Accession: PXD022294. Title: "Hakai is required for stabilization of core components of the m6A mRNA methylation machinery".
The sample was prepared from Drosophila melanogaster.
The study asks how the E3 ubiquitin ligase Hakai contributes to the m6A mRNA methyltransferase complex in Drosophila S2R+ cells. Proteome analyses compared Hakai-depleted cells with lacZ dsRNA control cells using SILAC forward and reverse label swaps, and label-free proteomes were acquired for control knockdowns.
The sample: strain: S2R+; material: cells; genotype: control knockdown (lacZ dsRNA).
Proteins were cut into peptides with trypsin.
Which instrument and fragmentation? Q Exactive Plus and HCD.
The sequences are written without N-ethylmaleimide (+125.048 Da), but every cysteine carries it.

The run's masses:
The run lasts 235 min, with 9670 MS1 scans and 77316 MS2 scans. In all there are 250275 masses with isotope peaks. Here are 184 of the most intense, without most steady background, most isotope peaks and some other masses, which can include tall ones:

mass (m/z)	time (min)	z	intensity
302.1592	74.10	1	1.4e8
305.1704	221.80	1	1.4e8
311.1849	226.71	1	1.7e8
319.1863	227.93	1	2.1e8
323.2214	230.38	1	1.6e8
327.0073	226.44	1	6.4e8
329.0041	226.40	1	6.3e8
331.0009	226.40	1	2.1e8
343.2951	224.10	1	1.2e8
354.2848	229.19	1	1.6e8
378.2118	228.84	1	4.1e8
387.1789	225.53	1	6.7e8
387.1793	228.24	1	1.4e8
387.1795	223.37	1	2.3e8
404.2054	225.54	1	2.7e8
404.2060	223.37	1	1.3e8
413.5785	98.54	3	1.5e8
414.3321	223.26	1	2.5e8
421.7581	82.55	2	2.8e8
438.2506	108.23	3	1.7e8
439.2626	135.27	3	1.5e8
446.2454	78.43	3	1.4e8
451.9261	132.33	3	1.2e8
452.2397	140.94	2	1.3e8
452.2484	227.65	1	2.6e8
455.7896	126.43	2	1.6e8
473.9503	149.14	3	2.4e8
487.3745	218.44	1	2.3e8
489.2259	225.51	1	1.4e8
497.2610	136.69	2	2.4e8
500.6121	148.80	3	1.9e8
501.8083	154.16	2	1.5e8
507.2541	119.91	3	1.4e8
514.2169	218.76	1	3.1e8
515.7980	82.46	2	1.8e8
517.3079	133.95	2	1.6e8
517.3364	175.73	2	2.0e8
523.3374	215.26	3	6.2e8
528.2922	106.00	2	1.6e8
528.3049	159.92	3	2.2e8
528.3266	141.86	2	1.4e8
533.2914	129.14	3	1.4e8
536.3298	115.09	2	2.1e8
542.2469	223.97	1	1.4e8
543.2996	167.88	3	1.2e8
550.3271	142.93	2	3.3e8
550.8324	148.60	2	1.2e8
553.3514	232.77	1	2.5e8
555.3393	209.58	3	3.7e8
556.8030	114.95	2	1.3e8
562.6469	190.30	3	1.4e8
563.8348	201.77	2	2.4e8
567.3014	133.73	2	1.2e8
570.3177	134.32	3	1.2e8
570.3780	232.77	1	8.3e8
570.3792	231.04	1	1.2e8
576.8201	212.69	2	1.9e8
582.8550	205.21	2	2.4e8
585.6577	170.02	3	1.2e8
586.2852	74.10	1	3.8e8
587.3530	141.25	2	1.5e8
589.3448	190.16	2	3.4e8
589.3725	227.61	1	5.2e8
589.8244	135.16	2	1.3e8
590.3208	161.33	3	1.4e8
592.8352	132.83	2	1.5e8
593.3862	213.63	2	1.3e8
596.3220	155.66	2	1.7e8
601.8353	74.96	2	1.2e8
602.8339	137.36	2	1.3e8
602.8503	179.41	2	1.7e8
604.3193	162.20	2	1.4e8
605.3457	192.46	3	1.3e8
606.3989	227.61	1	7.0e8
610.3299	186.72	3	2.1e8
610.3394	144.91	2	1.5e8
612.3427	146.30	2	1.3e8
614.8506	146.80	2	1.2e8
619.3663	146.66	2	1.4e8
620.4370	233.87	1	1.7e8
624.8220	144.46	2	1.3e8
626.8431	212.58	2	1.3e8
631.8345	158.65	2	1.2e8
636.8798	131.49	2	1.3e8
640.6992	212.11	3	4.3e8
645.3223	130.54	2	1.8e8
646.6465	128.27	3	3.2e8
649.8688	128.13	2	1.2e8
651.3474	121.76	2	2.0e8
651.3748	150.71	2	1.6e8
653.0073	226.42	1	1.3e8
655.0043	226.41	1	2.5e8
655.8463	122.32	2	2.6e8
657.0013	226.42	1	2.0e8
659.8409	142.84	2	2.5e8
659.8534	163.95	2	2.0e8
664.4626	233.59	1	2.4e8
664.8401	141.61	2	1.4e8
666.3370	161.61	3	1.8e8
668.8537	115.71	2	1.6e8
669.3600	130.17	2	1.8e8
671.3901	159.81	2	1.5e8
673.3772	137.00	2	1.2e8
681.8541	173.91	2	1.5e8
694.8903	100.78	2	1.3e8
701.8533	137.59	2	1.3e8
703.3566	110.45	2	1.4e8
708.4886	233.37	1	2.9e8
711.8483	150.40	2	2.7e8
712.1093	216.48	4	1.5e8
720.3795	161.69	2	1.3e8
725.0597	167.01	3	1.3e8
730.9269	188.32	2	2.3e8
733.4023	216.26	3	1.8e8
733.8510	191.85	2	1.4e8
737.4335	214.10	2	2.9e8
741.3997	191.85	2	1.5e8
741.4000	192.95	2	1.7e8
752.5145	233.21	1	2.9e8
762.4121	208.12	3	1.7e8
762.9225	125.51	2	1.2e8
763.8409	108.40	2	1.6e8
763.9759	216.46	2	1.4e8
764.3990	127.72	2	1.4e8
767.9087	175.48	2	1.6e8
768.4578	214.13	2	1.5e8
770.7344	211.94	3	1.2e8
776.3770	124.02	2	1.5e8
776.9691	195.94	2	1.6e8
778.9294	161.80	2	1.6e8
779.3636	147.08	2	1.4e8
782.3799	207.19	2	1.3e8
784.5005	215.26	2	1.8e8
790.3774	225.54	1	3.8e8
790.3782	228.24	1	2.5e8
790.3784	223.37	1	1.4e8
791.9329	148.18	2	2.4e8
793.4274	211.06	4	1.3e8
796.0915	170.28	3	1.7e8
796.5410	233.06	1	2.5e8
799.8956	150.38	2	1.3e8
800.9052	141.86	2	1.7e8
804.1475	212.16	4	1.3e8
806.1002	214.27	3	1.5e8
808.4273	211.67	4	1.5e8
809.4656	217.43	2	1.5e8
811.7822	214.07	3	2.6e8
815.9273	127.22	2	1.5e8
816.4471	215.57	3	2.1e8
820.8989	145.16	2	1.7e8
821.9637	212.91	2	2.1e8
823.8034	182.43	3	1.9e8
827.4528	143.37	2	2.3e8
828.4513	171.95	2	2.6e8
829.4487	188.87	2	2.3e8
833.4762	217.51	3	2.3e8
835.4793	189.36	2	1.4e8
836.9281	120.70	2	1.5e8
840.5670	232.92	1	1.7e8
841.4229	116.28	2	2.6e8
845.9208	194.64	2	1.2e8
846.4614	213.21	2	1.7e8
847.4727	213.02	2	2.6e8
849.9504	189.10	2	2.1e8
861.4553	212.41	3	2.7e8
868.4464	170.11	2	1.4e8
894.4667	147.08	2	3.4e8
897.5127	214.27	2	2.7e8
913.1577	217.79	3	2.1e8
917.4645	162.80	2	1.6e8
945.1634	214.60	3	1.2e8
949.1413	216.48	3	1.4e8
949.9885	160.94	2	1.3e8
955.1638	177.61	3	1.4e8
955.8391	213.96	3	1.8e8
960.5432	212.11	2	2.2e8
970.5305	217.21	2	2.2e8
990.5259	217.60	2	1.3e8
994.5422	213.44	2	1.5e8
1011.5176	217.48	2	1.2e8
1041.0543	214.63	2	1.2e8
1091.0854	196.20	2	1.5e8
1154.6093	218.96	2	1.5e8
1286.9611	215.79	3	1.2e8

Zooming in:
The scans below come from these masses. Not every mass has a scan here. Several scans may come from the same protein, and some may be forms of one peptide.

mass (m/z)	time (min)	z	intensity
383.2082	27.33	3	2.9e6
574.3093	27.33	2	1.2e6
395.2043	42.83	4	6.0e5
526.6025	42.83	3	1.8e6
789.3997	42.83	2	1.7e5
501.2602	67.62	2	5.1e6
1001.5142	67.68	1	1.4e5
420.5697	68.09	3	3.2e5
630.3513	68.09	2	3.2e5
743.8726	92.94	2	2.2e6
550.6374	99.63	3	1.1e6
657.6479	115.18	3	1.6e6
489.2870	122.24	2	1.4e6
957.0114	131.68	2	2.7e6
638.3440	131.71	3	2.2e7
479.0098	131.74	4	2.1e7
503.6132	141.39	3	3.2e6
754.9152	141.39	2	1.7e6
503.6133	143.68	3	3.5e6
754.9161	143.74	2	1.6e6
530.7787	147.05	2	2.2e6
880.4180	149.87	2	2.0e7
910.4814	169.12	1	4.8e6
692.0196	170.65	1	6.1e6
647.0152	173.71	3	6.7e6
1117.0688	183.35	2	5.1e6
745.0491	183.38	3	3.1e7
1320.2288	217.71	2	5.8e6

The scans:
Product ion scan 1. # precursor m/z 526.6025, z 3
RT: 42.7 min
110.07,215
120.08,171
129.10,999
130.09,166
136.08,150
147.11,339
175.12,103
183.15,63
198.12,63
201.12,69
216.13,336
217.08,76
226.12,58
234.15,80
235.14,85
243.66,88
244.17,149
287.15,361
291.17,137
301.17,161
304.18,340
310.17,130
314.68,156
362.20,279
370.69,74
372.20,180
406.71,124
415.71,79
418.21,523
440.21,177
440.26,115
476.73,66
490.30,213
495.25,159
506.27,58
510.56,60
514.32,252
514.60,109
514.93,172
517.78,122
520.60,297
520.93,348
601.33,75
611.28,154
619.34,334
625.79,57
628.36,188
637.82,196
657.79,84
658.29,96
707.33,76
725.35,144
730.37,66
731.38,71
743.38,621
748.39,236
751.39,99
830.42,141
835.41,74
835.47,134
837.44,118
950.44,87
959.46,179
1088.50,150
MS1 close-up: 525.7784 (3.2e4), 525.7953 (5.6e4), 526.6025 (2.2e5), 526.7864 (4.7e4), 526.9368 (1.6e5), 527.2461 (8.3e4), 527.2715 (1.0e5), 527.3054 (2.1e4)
Peptide: FRPLNDSEEKAGSK
Confidence: almost certain
Protein: Kinesin heavy chain (Khc, P17210)
Explained peaks: y1+ (147.11); y2+ (234.15); y3+ (291.17); y4+ (362.20); y5+ (490.30); y6+ (619.34); y6++ (310.17); y7+ (748.39); y8++ (418.21); y9+ (950.44); y12++ (637.82); b2+ (304.18); b4+ (514.32); b5+ (628.36); b5++ (314.68); b6+ (743.38); b6++ (372.20); b7+ (830.42); b7++ (415.71); b8+ (959.46); b9+ (1088.50); y1-H2O+ (129.10); y1-NH3+ (130.09); y2-H2O+ (216.13); y6-H2O+ (601.33); y6-H2O++ (301.17); y7-H2O+ (730.37); b2-NH3+ (287.15); b7-H2O++ (406.71); precursor-H2O+++ (520.60); precursor-NH3+++ (520.93); internal-SE (217.08); internal-PLND (440.21); imm F (120.08)

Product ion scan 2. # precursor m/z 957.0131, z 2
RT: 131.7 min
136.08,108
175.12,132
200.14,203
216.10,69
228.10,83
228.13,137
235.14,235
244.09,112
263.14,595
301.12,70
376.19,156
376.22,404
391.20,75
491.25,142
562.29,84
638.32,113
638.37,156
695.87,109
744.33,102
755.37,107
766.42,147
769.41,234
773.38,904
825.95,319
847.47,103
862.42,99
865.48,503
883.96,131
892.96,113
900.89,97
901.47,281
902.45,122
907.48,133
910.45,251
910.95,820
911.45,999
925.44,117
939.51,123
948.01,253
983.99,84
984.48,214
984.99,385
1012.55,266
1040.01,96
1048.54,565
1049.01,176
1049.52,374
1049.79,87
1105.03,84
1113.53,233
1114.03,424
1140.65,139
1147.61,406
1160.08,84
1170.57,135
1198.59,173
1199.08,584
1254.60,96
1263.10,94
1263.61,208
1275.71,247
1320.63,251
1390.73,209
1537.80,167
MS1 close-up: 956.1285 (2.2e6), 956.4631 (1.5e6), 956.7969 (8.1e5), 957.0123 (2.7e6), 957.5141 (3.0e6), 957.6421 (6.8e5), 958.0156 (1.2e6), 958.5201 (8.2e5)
Peptide: VYLFDKVFKPNASQEK
Confidence: almost certain
Protein: Kinesin heavy chain (Khc, P17210)
Explained peaks: y4+ (491.25); y5+ (562.29); y7+ (773.38); y8+ (901.47); y9+ (1048.54); y10+ (1147.61); y11+ (1275.71); y12+ (1390.73); y12++ (695.87); y13+ (1537.80); y13++ (769.41); y14++ (825.95); y15++ (907.48); b2+ (263.14); b3+ (376.22); b5+ (638.32); b6+ (766.42); b7+ (865.48); b8+ (1012.55); b9+ (1140.65); b15++ (883.96); y7-H2O+ (755.37); b7-H2O+ (847.47); a2+ (235.14); precursor-H2O++ (948.01); internal-SQ (216.10); internal-LFD (376.19); internal-FDK (391.20); imm Y (136.08)

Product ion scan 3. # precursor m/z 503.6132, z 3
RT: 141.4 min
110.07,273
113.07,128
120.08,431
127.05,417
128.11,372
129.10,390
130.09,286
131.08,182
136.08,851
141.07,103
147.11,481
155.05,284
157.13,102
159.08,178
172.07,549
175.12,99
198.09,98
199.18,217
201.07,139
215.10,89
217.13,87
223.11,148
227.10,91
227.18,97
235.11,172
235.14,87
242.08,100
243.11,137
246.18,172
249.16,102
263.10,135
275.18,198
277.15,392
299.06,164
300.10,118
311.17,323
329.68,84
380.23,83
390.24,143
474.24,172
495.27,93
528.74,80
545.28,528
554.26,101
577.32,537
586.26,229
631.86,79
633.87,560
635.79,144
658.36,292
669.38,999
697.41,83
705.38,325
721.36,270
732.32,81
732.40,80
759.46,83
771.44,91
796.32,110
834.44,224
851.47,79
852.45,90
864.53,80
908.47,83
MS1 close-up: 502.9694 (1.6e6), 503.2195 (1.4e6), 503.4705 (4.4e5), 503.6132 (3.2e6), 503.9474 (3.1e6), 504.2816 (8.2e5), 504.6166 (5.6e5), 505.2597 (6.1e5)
Peptide: GNAIRPELLACVK
Confidence: almost certain
Protein: Apoptosome protein Dark (Dark, Q7KLI1)
Explained peaks: y1+ (147.11); y2+ (246.18); y3+ (474.24); y4+ (545.28); y5+ (658.36); y5++ (329.68); y6+ (771.44); y9++ (577.32); y10++ (633.87); y11++ (669.38); b2+ (172.07); b3+ (243.11); b8+ (851.47); y1-H2O+ (129.10); y1-NH3+ (130.09); b2-NH3+ (155.05); b5-NH3+ (495.27); b7-NH3+ (721.36); b8-NH3+ (834.44); internal-LL-CO (199.18); internal-PE (227.10); internal-LL (227.18); internal-AC (300.10)

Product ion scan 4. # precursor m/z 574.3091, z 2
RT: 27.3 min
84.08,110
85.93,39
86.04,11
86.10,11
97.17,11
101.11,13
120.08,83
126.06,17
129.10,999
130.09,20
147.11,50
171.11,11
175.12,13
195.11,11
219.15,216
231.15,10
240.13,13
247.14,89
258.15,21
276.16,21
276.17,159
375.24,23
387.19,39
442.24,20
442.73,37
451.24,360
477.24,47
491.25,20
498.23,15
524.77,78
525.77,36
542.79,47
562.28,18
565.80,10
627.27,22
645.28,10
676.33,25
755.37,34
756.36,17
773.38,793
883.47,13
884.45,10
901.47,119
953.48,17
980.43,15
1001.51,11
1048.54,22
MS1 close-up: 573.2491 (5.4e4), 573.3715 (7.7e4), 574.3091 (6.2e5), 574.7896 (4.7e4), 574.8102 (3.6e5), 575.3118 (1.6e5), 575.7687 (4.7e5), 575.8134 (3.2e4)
Compared with scan 2, the neutral mass is about 765.41 Da lighter. Recurring here: scan 2's y4+, y5+, y7+, y8+ and y9+. Shifted by that mass, divided by the ion's charge: scan 2's b8+ to 247.14 (b2+ here), b9+ to 375.24 (b3+ here), y15++ to 524.77 (y9++ here).
Peptide: VFKPNASQEK
Confidence: almost certain
Protein: Kinesin heavy chain (Khc, P17210)
Explained peaks: y1+ (147.11); y2+ (276.16); y4+ (491.25); y5+ (562.28); y6+ (676.33); y7+ (773.38); y7++ (387.19); y8+ (901.47); y8++ (451.24); y9+ (1048.54); y9++ (524.77); b2+ (247.14); b3+ (375.24); b9+ (1001.51); y1-H2O+ (129.10); y1-NH3+ (130.09); y2-H2O+ (258.15); y7-H2O+ (755.37); y7-NH3+ (756.36); y8-H2O+ (883.47); y8-NH3+ (884.45); y8-H2O++ (442.24); y8-NH3++ (442.73); a2+ (219.15); precursor-NH3++ (565.80); internal-FK (276.17); internal-PNASQ (498.23); internal-PNASQE (627.27); imm K-NH3 (84.08); imm K (101.11); imm F (120.08)

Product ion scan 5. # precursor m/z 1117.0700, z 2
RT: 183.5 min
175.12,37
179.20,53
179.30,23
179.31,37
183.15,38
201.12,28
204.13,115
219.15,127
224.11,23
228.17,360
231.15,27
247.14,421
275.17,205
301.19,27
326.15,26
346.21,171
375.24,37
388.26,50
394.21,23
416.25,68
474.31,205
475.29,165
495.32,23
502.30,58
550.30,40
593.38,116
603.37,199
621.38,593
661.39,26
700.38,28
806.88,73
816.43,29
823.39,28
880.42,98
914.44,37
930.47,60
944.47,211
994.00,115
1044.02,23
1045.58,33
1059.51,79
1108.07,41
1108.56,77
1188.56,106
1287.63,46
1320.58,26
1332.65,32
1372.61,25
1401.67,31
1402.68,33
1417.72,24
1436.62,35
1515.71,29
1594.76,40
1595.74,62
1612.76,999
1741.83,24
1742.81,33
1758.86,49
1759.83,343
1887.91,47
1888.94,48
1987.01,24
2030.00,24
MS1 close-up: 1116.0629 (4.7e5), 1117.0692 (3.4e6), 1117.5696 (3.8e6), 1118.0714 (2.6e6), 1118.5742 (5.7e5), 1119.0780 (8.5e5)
Peptide: FVVKFPNNVEENCISIAGK
Confidence: almost certain
Protein: Kinesin heavy chain (Khc, P17210)
Explained peaks: y2+ (204.13); y3+ (275.17); y4+ (388.26); y5+ (475.29); y7+ (816.43); y8+ (930.47); y9+ (1059.51); y10+ (1188.56); y11+ (1287.63); y12+ (1401.67); y13+ (1515.71); y14+ (1612.76); y14++ (806.88); y15+ (1759.83); y15++ (880.42); y16+ (1887.91); y16++ (944.47); y17+ (1987.01); y17++ (994.00); b2+ (247.14); b3+ (346.21); b4+ (474.31); b5+ (621.38); b9+ (1045.58); b12+ (1417.72); b13++ (823.39); b14+ (1758.86); b17+ (2030.00); b18++ (1044.02); y14-H2O+ (1594.76); y14-NH3+ (1595.74); y15-NH3+ (1742.81); b5-H2O+ (603.37); b14-NH3+ (1741.83); b15-H2O++ (914.44); a2+ (219.15); a5+ (593.38); precursor-H2O++ (1108.07); precursor-NH3++ (1108.56); internal-IS (201.12); internal-VK (228.17); internal-PNN (326.15); internal-VKF (375.24); y12+ M+1 (1402.68)

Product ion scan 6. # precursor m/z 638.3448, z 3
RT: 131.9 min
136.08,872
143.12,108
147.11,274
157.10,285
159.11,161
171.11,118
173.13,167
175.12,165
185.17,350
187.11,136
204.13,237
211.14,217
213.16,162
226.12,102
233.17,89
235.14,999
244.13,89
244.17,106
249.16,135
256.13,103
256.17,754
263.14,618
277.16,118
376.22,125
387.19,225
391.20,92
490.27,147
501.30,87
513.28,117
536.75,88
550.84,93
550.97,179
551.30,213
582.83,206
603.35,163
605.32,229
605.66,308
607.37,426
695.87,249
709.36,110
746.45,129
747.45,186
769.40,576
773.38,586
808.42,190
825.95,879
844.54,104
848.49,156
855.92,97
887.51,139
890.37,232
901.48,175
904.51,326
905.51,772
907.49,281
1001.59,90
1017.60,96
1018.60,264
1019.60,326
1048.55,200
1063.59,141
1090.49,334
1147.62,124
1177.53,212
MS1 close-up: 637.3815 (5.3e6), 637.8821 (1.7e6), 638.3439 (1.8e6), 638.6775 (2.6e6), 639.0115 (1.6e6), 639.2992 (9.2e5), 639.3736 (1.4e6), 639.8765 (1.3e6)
The same neutral mass as scan 2, in a different charge state and at about the same time. Recurring here: scan 2's y7+, y8+, y9+, y10+, y12++, y13++, y14++ and y15++.
Peptide: VYLFDKVFKPNASQEK
Confidence: almost certain
Protein: Kinesin heavy chain (Khc, P17210)
Explained peaks: y1+ (147.11); y7+ (773.38); y7++ (387.19); y8+ (901.48); y9+ (1048.55); y10+ (1147.62); y12++ (695.87); y13++ (769.40); y13+++ (513.28); y14++ (825.95); y14+++ (550.97); y15++ (907.49); y15+++ (605.32); b2+ (263.14); b3+ (376.22); a2+ (235.14); internal-FDK (391.20); internal-FDKV (490.27); imm Y (136.08); y14+++ M+1 (551.30); y15+++ M+1 (605.66)

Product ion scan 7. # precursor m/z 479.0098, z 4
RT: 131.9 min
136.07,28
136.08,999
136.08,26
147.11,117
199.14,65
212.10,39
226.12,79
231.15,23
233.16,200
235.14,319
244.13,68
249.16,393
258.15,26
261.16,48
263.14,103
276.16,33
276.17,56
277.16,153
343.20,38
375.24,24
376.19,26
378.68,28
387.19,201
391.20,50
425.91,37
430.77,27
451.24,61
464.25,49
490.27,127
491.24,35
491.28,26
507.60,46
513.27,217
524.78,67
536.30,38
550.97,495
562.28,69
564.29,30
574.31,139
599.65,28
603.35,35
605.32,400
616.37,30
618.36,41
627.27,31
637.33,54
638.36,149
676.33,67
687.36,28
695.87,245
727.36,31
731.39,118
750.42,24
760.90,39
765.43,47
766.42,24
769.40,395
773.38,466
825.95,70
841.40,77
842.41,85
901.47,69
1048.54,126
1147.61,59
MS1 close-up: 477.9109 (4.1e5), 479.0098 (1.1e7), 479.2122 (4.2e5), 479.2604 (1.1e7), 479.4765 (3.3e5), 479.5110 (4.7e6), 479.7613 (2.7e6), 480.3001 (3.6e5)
The same neutral mass as scan 2, in a different charge state and at about the same time. Recurring here: scan 2's y5+, y7+, y8+, y9+, y10+, y12++, y13++ and y14++.
Peptide: VYLFDKVFKPNASQEK
Confidence: almost certain
Protein: Kinesin heavy chain (Khc, P17210)
Explained peaks: y1+ (147.11); y2+ (276.16); y4+ (491.24); y5+ (562.28); y6+ (676.33); y7+ (773.38); y7++ (387.19); y8+ (901.47); y8++ (451.24); y9+ (1048.54); y9++ (524.78); y10+ (1147.61); y10++ (574.31); y11++ (638.36); y11+++ (425.91); y12++ (695.87); y12+++ (464.25); y13++ (769.40); y13+++ (513.27); y14++ (825.95); y14+++ (550.97); y15+++ (605.32); b2+ (263.14); b6+ (766.42); y2-H2O+ (258.15); y7-NH3++ (378.68); y12-NH3++ (687.36); y13-NH3++ (760.90); a2+ (235.14); internal-PN (212.10); internal-LF-CO (233.16); internal-DK (244.13); internal-YL-CO (249.16); internal-LF (261.16); internal-FK (276.17); internal-YL (277.16); internal-DKV (343.20); internal-KVF (375.24); internal-LFD (376.19); internal-FDK (391.20); internal-FDKV (490.27); internal-PNASQE (627.27); imm Y (136.08)

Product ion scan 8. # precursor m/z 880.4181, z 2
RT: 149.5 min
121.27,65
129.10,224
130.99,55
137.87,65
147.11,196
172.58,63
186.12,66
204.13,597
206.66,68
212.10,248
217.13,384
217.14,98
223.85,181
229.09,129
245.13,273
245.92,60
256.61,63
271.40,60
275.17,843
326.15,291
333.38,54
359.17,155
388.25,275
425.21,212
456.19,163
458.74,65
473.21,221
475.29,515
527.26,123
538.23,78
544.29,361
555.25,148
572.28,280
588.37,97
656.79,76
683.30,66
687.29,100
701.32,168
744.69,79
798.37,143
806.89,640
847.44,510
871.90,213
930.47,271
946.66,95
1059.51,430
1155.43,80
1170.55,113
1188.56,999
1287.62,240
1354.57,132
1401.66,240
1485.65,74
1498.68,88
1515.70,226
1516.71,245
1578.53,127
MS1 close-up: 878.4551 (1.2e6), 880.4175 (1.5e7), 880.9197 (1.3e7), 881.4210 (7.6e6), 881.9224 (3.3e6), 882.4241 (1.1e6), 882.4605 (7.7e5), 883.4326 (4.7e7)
Against scan 5, this peptide measures about 473.30 Da lighter. Shared peaks include scan 5's y5+, y8+, y9+, y10+, y11+, y12+, y13+ and y14++. Moved by the same mass: that scan's b9+ to 572.28 (b5+ here).
Peptide: FPNNVEENCISIAGK
Confidence: almost certain
Protein: Kinesin heavy chain (Khc, P17210)
Explained peaks: y1+ (147.11); y2+ (204.13); y3+ (275.17); y4+ (388.25); y5+ (475.29); y6+ (588.37); y8+ (930.47); y9+ (1059.51); y10+ (1188.56); y11+ (1287.62); y12+ (1401.66); y13+ (1515.70); y14++ (806.89); b2+ (245.13); b3+ (359.17); b4+ (473.21); b5+ (572.28); b6+ (701.32); b12+ (1485.65); y1-H2O+ (129.10); y2-H2O+ (186.12); y10-H2O+ (1170.55); y13-NH3+ (1498.68); y14-NH3++ (798.37); b4-NH3+ (456.19); b5-NH3+ (555.25); b9-NH3+ (1155.43); b11-H2O+ (1354.57); a2+ (217.13); a5+ (544.29); precursor-NH3++ (871.90); internal-PN (212.10); internal-NN (229.09); internal-PNN (326.15); internal-PNNV (425.21); internal-PNNVEE (683.30); y13+ M+1 (1516.71)

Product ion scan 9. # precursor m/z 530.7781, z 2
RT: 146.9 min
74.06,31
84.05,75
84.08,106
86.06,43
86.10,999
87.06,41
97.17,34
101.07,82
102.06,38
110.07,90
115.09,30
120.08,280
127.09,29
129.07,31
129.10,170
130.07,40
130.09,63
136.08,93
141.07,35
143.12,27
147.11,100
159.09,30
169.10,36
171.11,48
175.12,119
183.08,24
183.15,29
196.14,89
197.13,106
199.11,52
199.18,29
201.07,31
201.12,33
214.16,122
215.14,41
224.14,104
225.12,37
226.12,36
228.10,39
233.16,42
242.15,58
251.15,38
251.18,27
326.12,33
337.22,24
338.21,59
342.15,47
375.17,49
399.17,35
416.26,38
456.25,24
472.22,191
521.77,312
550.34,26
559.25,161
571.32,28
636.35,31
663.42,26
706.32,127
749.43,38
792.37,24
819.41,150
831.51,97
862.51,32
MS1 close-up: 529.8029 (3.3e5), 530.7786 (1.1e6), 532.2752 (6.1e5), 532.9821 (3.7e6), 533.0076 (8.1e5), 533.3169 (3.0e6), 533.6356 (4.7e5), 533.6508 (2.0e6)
Peptide: QLLFSPCK
Confidence: almost certain
Protein: Apoptosome protein Dark (Dark, Q7KLI1)
Explained peaks: y1+ (147.11); y2+ (375.17); y3+ (472.22); y4+ (559.25); y5+ (706.32); y6+ (819.41); b2+ (242.15); y1-H2O+ (129.10); y1-NH3+ (130.09); b2-H2O+ (224.14); b2-NH3+ (225.12); b3-H2O+ (337.22); b3-NH3+ (338.21); b5-H2O+ (571.32); a1+ (101.07); a2+ (214.16); precursor-H2O++ (521.77); internal-PC (326.12); imm Q-NH3 (84.05); imm K-NH3 (84.08); imm L/I (86.10); imm F (120.08)

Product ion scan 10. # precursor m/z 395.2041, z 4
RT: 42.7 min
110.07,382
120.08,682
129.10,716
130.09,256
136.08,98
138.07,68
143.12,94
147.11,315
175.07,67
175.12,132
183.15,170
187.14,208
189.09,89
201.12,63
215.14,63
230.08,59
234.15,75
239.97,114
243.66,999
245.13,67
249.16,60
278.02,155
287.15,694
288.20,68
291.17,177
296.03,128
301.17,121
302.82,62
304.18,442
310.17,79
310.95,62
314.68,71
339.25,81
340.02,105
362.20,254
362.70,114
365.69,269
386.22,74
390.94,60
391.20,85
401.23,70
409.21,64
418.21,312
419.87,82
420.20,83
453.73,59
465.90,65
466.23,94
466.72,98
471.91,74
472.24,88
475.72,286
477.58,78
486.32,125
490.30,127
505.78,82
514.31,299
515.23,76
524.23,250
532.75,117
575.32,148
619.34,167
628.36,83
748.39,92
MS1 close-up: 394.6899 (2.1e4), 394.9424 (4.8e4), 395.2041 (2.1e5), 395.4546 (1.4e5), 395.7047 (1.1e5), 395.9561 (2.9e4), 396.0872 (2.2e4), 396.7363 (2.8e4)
The same neutral mass as scan 1, at another charge and at about the same time. The peaks in common include that scan's y2+, y3+, y4+, y5+, y6+, y6++, y7+ and y8++.
Peptide: FRPLNDSEEKAGSK
Confidence: almost certain
Protein: Kinesin heavy chain (Khc, P17210)
Explained peaks: y1+ (147.11); y2+ (234.15); y3+ (291.17); y4+ (362.20); y5+ (490.30); y6+ (619.34); y6++ (310.17); y7+ (748.39); y8++ (418.21); y9++ (475.72); y10++ (532.75); y13+++ (477.58); b2+ (304.18); b3+ (401.23); b4+ (514.31); b5+ (628.36); b5++ (314.68); y1-H2O+ (129.10); y1-NH3+ (130.09); y6-H2O++ (301.17); y7-H2O++ (365.69); y8-H2O++ (409.21); y9-H2O++ (466.72); y10-NH3++ (524.23); b2-NH3+ (287.15); a4+ (486.32); precursor-NH3++++ (390.94); internal-ND (230.08); imm F (120.08); precursor-NH3++++ M+1 (391.20)

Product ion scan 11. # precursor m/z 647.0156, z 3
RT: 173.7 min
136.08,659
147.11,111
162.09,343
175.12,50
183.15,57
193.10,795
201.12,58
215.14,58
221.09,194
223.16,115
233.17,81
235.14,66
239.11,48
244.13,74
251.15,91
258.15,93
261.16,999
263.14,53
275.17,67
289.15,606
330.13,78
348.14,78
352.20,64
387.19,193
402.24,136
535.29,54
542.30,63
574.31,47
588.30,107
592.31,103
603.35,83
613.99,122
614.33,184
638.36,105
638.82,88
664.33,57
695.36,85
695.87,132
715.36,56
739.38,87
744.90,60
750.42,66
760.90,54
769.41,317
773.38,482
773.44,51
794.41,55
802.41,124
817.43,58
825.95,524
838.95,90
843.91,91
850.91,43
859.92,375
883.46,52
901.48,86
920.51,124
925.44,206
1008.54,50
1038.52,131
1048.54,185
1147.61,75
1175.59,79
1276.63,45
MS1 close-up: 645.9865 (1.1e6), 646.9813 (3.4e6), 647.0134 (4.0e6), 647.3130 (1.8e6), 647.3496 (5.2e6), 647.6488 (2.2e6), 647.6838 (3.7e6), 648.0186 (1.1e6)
Against scan 6, this peptide measures about 26.01 Da heavier. The peaks in common include that scan's y7+, y7++, y8+, y9+, y10+, y12++, y13++ and y14++. Shifted by that mass: scan 6's b2+ to 289.15, b3+ to 402.24.
Peptide: [+26.0157]-VYLFDKVFKPNASQEK
Confidence: more likely than not
Protein: Kinesin heavy chain (Khc, P17210), if the peptide is right
Explained peaks: y1+ (147.11); y7+ (773.38); y7++ (387.19); y8+ (901.48); y9+ (1048.54); y10+ (1147.61); y10++ (574.31); y11++ (638.36); y12++ (695.87); y13++ (769.41); y14++ (825.95); b2+ (289.15); b3+ (402.24); b5+ (664.33); y2-H2O+ (258.15); y8-H2O+ (883.46); y13-NH3++ (760.90); y14-NH3++ (817.43); a2+ (261.16); internal-DK (244.13); imm Y (136.08)

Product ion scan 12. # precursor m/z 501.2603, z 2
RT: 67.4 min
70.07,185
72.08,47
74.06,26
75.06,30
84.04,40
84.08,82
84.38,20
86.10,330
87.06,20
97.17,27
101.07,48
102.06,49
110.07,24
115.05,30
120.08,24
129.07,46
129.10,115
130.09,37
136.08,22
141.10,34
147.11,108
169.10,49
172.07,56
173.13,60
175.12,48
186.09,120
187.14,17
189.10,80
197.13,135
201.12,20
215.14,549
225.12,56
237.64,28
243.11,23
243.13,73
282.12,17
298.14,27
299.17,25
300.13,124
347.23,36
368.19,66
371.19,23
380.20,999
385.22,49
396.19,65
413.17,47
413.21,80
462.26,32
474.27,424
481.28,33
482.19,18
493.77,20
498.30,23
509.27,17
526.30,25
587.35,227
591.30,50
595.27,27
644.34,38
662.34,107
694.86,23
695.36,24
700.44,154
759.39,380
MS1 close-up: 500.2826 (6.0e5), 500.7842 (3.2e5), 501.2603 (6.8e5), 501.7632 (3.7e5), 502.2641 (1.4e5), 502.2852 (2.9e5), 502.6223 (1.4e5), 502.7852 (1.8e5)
Peptide: EIPAEDSIK
Confidence: almost certain
Protein: Kinesin heavy chain (Khc, P17210)
Explained peaks: y1+ (147.11); y3+ (347.23); y4+ (462.26); y5+ (591.30); y6+ (662.34); y7+ (759.39); y7++ (380.20); b2+ (243.13); y1-H2O+ (129.10); y1-NH3+ (130.09); y7-H2O++ (371.19); b2-H2O+ (225.12); a1+ (102.06); a2+ (215.14); internal-PA-CO (141.10); internal-PA (169.10); internal-SI-CO (173.13); internal-SI (201.12); internal-PAE (298.14); internal-PAED (413.17); imm P (70.07); imm E-H2O (84.04); imm K-NH3 (84.08); imm L/I (86.10)

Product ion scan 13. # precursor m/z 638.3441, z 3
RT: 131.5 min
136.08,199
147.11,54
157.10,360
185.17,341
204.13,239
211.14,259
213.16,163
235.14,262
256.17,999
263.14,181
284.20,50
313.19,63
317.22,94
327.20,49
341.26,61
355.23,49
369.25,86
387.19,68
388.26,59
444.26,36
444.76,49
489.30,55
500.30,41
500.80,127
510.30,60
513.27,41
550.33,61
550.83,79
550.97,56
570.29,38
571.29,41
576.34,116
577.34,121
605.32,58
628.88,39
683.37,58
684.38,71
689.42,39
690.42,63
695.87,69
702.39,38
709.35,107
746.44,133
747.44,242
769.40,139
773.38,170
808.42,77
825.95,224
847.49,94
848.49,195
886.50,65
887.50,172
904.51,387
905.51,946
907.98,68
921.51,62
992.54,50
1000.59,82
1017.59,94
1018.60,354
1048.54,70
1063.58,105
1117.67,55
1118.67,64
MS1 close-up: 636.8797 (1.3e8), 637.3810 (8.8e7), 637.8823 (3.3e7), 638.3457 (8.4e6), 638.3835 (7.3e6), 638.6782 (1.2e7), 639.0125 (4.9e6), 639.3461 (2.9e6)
Same neutral mass as scan 7, at another charge and at about the same time. Recurring here: scan 7's y7++, y9+, y12++, y13++, y13+++, y14++, y14+++ and y15+++.
Peptide: VYLFDKVFKPNASQEK
Confidence: highly likely
Protein: Kinesin heavy chain (Khc, P17210)
Explained peaks: y1+ (147.11); y7+ (773.38); y7++ (387.19); y9+ (1048.54); y12++ (695.87); y13++ (769.40); y13+++ (513.27); y14++ (825.95); y14+++ (550.97); y15+++ (605.32); b2+ (263.14); a2+ (235.14); imm Y (136.08)
Another precursor seems to contribute: GVVIGTGLSTAIGK (2+, m/z 636.88): b2+ (157.10); y2+ (204.13); b3+ (256.17); y3+ (317.22); b4+ (369.25); y4+ (388.26); y5+ (489.30); y6+ (576.34); y7+ (689.42); y8+ (746.44); y9+ (847.49); y10+ (904.51); y11+ (1017.59)

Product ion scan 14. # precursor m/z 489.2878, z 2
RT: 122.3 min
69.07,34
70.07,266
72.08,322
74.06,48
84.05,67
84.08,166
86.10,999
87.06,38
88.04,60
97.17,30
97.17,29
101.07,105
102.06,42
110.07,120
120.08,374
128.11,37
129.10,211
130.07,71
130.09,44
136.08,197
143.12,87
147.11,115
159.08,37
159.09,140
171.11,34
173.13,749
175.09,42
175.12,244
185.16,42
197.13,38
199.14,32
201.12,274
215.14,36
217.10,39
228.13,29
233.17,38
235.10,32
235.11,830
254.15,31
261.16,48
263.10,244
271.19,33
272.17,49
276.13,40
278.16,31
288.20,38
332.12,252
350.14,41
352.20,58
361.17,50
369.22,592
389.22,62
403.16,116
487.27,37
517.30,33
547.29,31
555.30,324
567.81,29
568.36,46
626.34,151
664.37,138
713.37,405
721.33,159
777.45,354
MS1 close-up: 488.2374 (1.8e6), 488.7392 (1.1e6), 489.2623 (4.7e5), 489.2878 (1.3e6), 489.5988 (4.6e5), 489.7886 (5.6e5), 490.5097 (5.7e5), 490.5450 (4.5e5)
Peptide: TVIFQLEK
Confidence: almost certain
Protein: Apoptosome protein Dark (Dark, Q7KLI1)
Explained peaks: y1+ (147.11); y4+ (517.30); y5+ (664.37); y6+ (777.45); b2+ (201.12); y1-H2O+ (129.10); y1-NH3+ (130.09); a1+ (74.06); a2+ (173.13); internal-IFQ (389.22); imm V (72.08); imm E-H2O (84.05); imm K-NH3 (84.08); imm L/I (86.10); imm Q (101.07); imm E (102.06); imm F (120.08)

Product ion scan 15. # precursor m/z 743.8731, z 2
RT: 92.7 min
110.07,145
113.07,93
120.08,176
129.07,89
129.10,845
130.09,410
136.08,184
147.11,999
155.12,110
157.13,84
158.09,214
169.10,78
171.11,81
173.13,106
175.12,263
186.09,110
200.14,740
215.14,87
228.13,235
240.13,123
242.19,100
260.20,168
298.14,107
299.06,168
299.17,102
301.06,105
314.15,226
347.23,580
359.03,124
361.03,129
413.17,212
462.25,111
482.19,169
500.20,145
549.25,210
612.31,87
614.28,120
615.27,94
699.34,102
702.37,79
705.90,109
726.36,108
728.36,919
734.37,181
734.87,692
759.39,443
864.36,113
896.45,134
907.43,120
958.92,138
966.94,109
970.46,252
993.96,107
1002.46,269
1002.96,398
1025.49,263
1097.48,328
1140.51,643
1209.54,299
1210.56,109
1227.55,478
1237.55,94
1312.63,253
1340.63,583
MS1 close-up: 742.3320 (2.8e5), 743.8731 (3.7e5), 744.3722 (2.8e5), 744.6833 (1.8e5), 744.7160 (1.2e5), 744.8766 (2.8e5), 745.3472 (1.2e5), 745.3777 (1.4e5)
Against scan 12, the neutral mass is about 485.23 Da heavier. Shared peaks include that scan's y1+, y3+, y4+ and y7+. Shifted by that mass: scan 12's b2+ to 728.36 (b6+ here).
Peptide: [+42.0106]-SAEREIPAEDSIK
Confidence: almost certain
Protein: Kinesin heavy chain (Khc, P17210)
Explained peaks: y1+ (147.11); y2+ (260.20); y3+ (347.23); y4+ (462.25); y7+ (759.39); b5+ (615.27); b6+ (728.36); b8+ (896.45); b9+ (1025.49); b10+ (1140.51); b11+ (1227.55); b11++ (614.28); b12+ (1340.63); y1-H2O+ (129.10); y1-NH3+ (130.09); y2-H2O+ (242.19); b11-H2O+ (1209.54); a12+ (1312.63); precursor-H2O++ (734.87); internal-PA (169.10); internal-PAE (298.14); internal-PAED (413.17); internal-PAEDS (500.20)

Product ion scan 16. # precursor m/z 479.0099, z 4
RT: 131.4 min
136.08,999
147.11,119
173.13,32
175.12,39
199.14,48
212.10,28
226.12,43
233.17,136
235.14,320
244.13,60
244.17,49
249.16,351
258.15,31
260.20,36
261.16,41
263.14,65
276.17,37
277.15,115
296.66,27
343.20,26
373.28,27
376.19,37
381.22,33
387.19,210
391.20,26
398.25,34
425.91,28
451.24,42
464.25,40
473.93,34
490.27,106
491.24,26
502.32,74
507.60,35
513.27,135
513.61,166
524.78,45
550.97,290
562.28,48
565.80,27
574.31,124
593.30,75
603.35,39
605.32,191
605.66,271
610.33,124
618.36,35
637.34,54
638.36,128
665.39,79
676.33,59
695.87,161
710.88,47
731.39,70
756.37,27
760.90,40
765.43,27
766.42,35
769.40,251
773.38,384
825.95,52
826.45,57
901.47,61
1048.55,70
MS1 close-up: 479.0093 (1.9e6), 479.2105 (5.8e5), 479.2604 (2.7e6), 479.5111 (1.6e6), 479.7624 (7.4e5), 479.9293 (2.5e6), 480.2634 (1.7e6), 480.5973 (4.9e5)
The same neutral mass as scan 13, in a different charge state and at about the same time. Shared peaks include that scan's y7++, y9+, y12++, y13++, y13+++, y14++, y14+++ and y15+++.
Peptide: VYLFDKVFKPNASQEK
Confidence: almost certain
Protein: Kinesin heavy chain (Khc, P17210)
Explained peaks: y1+ (147.11); y4+ (491.24); y5+ (562.28); y6+ (676.33); y7+ (773.38); y7++ (387.19); y8+ (901.47); y8++ (451.24); y9+ (1048.55); y9++ (524.78); y10++ (574.31); y11++ (638.36); y11+++ (425.91); y12++ (695.87); y12+++ (464.25); y13++ (769.40); y13+++ (513.27); y14++ (825.95); y14+++ (550.97); y15+++ (605.32); b2+ (263.14); y2-H2O+ (258.15); y10-NH3++ (565.80); a2+ (235.14); internal-PN (212.10); internal-LF-CO (233.17); internal-DK (244.13); internal-YL-CO (249.16); internal-LF (261.16); internal-FK (276.17); internal-YL (277.15); internal-DKV (343.20); internal-LFD (376.19); internal-FDK (391.20); internal-FDKV (490.27); imm Y (136.08); y13+++ M+1 (513.61); y15+++ M+1 (605.66); y14++ M+1 (826.45)
Another precursor seems to contribute: QRLPDYYEIIK (3+, m/z 479.93): y2+ (260.20); y3+ (373.28); b3+ (398.25); y4+ (502.32); b5+ (610.33); y5+ (665.39)

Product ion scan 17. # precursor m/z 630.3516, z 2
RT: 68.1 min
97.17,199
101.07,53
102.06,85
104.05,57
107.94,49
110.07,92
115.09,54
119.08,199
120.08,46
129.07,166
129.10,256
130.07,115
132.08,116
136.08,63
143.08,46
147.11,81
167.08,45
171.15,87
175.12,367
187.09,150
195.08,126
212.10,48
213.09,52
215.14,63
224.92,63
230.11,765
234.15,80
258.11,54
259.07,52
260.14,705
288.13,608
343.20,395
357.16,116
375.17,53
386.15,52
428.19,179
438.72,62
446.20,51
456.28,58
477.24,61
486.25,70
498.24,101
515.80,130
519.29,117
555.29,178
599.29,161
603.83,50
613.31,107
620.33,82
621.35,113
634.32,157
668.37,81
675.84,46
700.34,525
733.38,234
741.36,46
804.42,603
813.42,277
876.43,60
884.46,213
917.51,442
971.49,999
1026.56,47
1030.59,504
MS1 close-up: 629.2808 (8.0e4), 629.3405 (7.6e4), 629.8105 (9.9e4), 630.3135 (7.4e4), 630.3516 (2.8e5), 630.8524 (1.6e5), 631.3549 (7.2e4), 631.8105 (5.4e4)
Peptide: TQLLAVDSKER
Confidence: almost certain
Protein: Apoptosome protein Dark (Dark, Q7KLI1)
Explained peaks: y1+ (175.12); y4+ (519.29); y5+ (634.32); y6+ (733.38); y7+ (804.42); y8+ (917.51); y9+ (1030.59); y9++ (515.80); b2+ (230.11); b3+ (343.20); b4+ (456.28); b2-H2O+ (212.10); b2-NH3+ (213.09); precursor-H2O++ (621.35); imm Q (101.07); imm E (102.06)
Another precursor seems to contribute: TWSAITTGHER (2+, m/z 629.81): b2+ (288.13); b3+ (375.17); b4+ (446.20); y4+ (498.24); y5+ (599.29); y6+ (700.34); y7+ (813.42); y8+ (884.46); y9+ (971.49)

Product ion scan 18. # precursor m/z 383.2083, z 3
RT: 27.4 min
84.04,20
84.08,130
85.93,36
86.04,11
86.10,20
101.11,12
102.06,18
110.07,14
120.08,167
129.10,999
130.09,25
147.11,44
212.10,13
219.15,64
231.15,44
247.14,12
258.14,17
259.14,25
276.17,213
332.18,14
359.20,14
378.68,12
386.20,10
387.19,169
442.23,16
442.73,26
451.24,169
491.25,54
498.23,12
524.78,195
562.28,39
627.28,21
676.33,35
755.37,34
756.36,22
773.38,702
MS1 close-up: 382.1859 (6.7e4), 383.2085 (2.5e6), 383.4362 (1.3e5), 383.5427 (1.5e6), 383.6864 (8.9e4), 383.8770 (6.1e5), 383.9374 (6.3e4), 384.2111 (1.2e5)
Same neutral mass as scan 4, in a different charge state and at about the same time. Recurring here: that scan's y1+, y4+, y5+, y6+, y7+, y7++, y8++ and y9++.
Peptide: VFKPNASQEK
Confidence: almost certain
Protein: Kinesin heavy chain (Khc, P17210)
Explained peaks: y1+ (147.11); y4+ (491.25); y5+ (562.28); y6+ (676.33); y7+ (773.38); y7++ (387.19); y8++ (451.24); y9++ (524.78); b2+ (247.14); y1-H2O+ (129.10); y1-NH3+ (130.09); y2-H2O+ (258.14); y3-H2O+ (386.20); y7-H2O+ (755.37); y7-NH3+ (756.36); y7-NH3++ (378.68); y8-H2O++ (442.23); y8-NH3++ (442.73); a2+ (219.15); internal-PN (212.10); internal-FK (276.17); internal-PNASQ (498.23); internal-PNASQE (627.28); imm E-H2O (84.04); imm K-NH3 (84.08); imm K (101.11); imm E (102.06); imm F (120.08)

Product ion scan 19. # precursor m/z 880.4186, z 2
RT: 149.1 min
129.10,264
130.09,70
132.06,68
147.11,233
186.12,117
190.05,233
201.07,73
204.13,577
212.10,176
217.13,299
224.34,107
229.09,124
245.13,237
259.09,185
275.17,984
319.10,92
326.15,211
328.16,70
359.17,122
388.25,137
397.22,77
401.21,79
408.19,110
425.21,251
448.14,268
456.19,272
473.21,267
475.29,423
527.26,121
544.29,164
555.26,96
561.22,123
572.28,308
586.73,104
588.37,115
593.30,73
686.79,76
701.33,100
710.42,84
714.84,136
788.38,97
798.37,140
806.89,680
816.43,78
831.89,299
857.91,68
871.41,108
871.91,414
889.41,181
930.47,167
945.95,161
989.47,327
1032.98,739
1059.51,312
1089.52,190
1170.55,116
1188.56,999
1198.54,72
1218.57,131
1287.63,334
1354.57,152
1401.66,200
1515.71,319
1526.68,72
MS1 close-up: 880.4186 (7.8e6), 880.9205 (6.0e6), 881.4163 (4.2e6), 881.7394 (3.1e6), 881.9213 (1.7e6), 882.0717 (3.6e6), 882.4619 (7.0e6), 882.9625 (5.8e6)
Same precursor as scan 8 and at about the same time. Recurring here: scan 8's y6+, y8+, y9+, y10+, y11+, y12+, y13+ and y14++.
Peptide: FPNNVEENCISIAGK
Confidence: almost certain
Protein: Kinesin heavy chain (Khc, P17210)
Explained peaks: y1+ (147.11); y2+ (204.13); y3+ (275.17); y4+ (388.25); y5+ (475.29); y6+ (588.37); y7+ (816.43); y8+ (930.47); y9+ (1059.51); y10+ (1188.56); y11+ (1287.63); y12+ (1401.66); y13+ (1515.71); y14++ (806.89); b2+ (245.13); b3+ (359.17); b4+ (473.21); b5+ (572.28); b6+ (701.33); y1-H2O+ (129.10); y1-NH3+ (130.09); y2-H2O+ (186.12); y10-H2O+ (1170.55); y14-NH3++ (798.37); b4-NH3+ (456.19); b5-NH3+ (555.26); b11-H2O+ (1354.57); a2+ (217.13); a5+ (544.29); precursor-H2O++ (871.41); precursor-NH3++ (871.91); internal-PN (212.10); internal-NN (229.09); internal-EE (259.09); internal-PNN (326.15); internal-NNV (328.16); internal-PNNV (425.21)

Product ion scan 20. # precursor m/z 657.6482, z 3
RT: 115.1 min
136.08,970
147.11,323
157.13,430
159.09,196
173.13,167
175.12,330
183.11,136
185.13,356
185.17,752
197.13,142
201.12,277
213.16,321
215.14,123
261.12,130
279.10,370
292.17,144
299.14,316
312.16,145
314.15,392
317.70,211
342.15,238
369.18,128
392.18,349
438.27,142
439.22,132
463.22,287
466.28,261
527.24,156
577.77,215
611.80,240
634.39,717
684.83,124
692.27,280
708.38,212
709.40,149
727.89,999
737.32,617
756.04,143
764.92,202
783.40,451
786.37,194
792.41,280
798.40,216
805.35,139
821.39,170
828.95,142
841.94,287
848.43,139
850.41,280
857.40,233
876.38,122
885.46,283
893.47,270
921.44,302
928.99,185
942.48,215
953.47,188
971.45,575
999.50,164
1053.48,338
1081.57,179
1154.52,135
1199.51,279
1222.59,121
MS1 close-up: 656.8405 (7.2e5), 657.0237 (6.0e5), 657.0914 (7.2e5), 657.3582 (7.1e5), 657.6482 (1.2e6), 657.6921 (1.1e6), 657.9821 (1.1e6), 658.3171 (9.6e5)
Peptide: ISEWSTITPTHAASNCK
Confidence: highly likely
Protein: Apoptosome protein Dark (Dark, Q7KLI1)
Explained peaks: y1+ (147.11); y9+ (1053.48); y9++ (527.24); y10+ (1154.52); y10++ (577.77); y12++ (684.83); y14++ (821.39); b2+ (201.12); b2-H2O+ (183.11); b3-H2O+ (312.16); a2+ (173.13); imm W (159.09)

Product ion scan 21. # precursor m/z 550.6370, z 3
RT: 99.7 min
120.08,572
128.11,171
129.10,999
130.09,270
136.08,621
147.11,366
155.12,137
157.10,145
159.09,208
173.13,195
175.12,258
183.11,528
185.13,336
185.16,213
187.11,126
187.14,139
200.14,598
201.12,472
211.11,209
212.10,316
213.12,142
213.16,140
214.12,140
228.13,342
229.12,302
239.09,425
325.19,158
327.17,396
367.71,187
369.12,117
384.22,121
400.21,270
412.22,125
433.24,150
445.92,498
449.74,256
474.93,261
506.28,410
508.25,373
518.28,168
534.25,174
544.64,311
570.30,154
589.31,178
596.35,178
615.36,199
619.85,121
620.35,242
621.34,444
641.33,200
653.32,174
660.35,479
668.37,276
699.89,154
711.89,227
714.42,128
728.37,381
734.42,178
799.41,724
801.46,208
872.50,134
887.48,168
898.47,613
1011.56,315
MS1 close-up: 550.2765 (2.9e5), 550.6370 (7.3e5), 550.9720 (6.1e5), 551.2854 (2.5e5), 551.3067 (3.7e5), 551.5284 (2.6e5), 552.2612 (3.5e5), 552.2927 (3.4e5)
Peptide: QVSPNILVASAHSAQK
Confidence: almost certain
Protein: Apoptosome protein Dark (Dark, Q7KLI1)
Explained peaks: y1+ (147.11); y4+ (433.24); y5+ (570.30); y6+ (641.33); y7+ (728.37); y8+ (799.41); y8++ (400.21); y9+ (898.47); y9++ (449.74); y10+ (1011.56); y10++ (506.28); y12++ (619.85); y13++ (668.37); y13+++ (445.92); y14++ (711.89); y14+++ (474.93); b2+ (228.13); b4+ (412.22); y1-H2O+ (129.10); y1-NH3+ (130.09); b2-NH3+ (211.11); b5-H2O+ (508.25); b6-H2O+ (621.34); b7-H2O+ (734.42); a2+ (200.14); a4+ (384.22); precursor-H2O+++ (544.64); internal-LV-CO (185.16); internal-VS (187.11); internal-PN (212.10); internal-LV (213.16); internal-PNI (325.19)

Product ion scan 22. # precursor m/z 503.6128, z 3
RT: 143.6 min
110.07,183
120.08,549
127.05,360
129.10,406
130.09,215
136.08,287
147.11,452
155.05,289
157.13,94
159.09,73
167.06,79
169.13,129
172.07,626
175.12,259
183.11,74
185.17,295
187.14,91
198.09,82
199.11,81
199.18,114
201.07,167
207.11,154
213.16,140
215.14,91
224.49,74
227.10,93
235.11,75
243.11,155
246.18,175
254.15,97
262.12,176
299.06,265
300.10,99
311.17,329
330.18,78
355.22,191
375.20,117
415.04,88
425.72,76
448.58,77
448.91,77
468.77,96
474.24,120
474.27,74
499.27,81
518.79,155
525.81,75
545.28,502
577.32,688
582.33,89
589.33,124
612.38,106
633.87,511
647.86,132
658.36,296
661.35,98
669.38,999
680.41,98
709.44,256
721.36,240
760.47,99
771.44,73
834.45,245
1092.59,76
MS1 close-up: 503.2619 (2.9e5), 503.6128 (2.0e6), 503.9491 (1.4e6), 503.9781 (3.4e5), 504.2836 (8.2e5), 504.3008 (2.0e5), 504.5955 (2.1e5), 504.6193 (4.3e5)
The same precursor as scan 3, but 2 min later. Shared peaks include scan 3's y2+, y3+, y4+, y5+, y6+, y9++, y10++ and y11++.
Peptide: GNAIRPELLACVK
Confidence: almost certain
Protein: Apoptosome protein Dark (Dark, Q7KLI1)
Explained peaks: y1+ (147.11); y2+ (246.18); y3+ (474.24); y4+ (545.28); y5+ (658.36); y6+ (771.44); y8++ (499.27); y9++ (577.32); y10++ (633.87); y11++ (669.38); b2+ (172.07); b3+ (243.11); y1-H2O+ (129.10); y1-NH3+ (130.09); b2-NH3+ (155.05); b7-NH3+ (721.36); b8-NH3+ (834.45); b9-NH3++ (474.27); internal-PE-CO (199.11); internal-PE (227.10); internal-AC (300.10)

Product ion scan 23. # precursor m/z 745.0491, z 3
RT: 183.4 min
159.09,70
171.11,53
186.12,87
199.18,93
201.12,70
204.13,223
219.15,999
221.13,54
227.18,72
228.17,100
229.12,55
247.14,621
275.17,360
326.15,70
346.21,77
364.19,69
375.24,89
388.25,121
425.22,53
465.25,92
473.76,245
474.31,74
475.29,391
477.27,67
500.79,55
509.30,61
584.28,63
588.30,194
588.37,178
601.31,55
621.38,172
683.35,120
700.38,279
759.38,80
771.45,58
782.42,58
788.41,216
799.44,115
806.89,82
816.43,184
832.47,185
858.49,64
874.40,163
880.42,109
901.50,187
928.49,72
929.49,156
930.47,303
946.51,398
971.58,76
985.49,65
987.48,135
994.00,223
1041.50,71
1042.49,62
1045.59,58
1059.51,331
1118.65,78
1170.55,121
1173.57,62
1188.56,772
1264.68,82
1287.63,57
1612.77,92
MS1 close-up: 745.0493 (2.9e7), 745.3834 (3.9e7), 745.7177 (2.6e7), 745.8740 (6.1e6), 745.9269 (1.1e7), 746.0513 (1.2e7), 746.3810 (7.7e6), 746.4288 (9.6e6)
The same neutral mass as scan 5, at another charge and at about the same time. Shared peaks include scan 5's y8+, y9+, y10+, y11+, y14+, y14++, y15++ and y17++.
Peptide: FVVKFPNNVEENCISIAGK
Confidence: almost certain
Protein: Kinesin heavy chain (Khc, P17210)
Explained peaks: y2+ (204.13); y3+ (275.17); y4+ (388.25); y5+ (475.29); y6+ (588.37); y7+ (816.43); y8+ (930.47); y9+ (1059.51); y10+ (1188.56); y11+ (1287.63); y14+ (1612.77); y14++ (806.89); y15++ (880.42); y17++ (994.00); b2+ (247.14); b3+ (346.21); b4+ (474.31); b5+ (621.38); b7+ (832.47); b8+ (946.51); b8++ (473.76); b9+ (1045.59); y2-H2O+ (186.12); y9-H2O+ (1041.50); y9-NH3+ (1042.49); y10-H2O+ (1170.55); y17-NH3++ (985.49); b8-NH3+ (929.49); b8-NH3++ (465.25); a2+ (219.15); internal-IS (201.12); internal-VK (228.17); internal-VE (229.12); internal-PNN (326.15); internal-VKF (375.24); internal-PNNV (425.22)
Another precursor seems to contribute: LLSYLISIPSDAAK (2+, m/z 745.93): b2+ (227.18); b4+ (477.27); y6+ (588.30); y8+ (788.41); y9+ (901.50); y12+ (1264.68)

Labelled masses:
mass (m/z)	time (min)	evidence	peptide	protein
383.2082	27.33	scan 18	VFKPNASQEK	Khc
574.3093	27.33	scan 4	VFKPNASQEK	Khc
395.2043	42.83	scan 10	FRPLNDSEEKAGSK	Khc
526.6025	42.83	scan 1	FRPLNDSEEKAGSK	Khc
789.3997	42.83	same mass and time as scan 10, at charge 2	FRPLNDSEEKAGSK	Khc
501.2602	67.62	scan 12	EIPAEDSIK	Khc
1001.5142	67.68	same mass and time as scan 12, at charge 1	EIPAEDSIK	Khc
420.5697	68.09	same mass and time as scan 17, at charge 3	TQLLAVDSKER	Dark
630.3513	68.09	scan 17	TQLLAVDSKER	Dark
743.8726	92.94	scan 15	[+42.0106]-SAEREIPAEDSIK	Khc
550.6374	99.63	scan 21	QVSPNILVASAHSAQK	Dark
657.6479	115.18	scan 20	ISEWSTITPTHAASNCK	Dark
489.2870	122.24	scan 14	TVIFQLEK	Dark
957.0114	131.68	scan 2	VYLFDKVFKPNASQEK	Khc
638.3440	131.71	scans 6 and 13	VYLFDKVFKPNASQEK	Khc
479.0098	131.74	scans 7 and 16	VYLFDKVFKPNASQEK	Khc
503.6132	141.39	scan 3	GNAIRPELLACVK	Dark
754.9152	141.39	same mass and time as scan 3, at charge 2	GNAIRPELLACVK	Dark
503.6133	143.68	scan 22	GNAIRPELLACVK	Dark
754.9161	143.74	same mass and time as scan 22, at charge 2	GNAIRPELLACVK	Dark
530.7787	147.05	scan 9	QLLFSPCK	Dark
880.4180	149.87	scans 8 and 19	FPNNVEENCISIAGK	Khc
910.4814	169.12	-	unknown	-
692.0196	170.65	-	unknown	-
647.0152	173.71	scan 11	[+26.0157]-VYLFDKVFKPNASQEK (uncertain)	Khc, if the peptide is right
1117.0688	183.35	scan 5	FVVKFPNNVEENCISIAGK	Khc
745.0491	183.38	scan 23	FVVKFPNNVEENCISIAGK	Khc
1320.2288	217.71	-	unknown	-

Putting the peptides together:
- Scans 1, 2, 4, 5, 6, 7, 8, 10, 12, 13, 15, 16, 18, 19 and 23: 7 peptides of Kinesin heavy chain (Khc, P17210). These scans cover residues 2-14 and 19-67 of its 975 residues. Scan 11 may belong here too.
- Scans 3, 9, 14, 17, 20, 21 and 22: 6 peptides of Apoptosome protein Dark (Dark, Q7KLI1). These scans cover residues 982-992, 1003-1019, 1063-1086, 1238-1245 and 1327-1339 of its 1440 residues.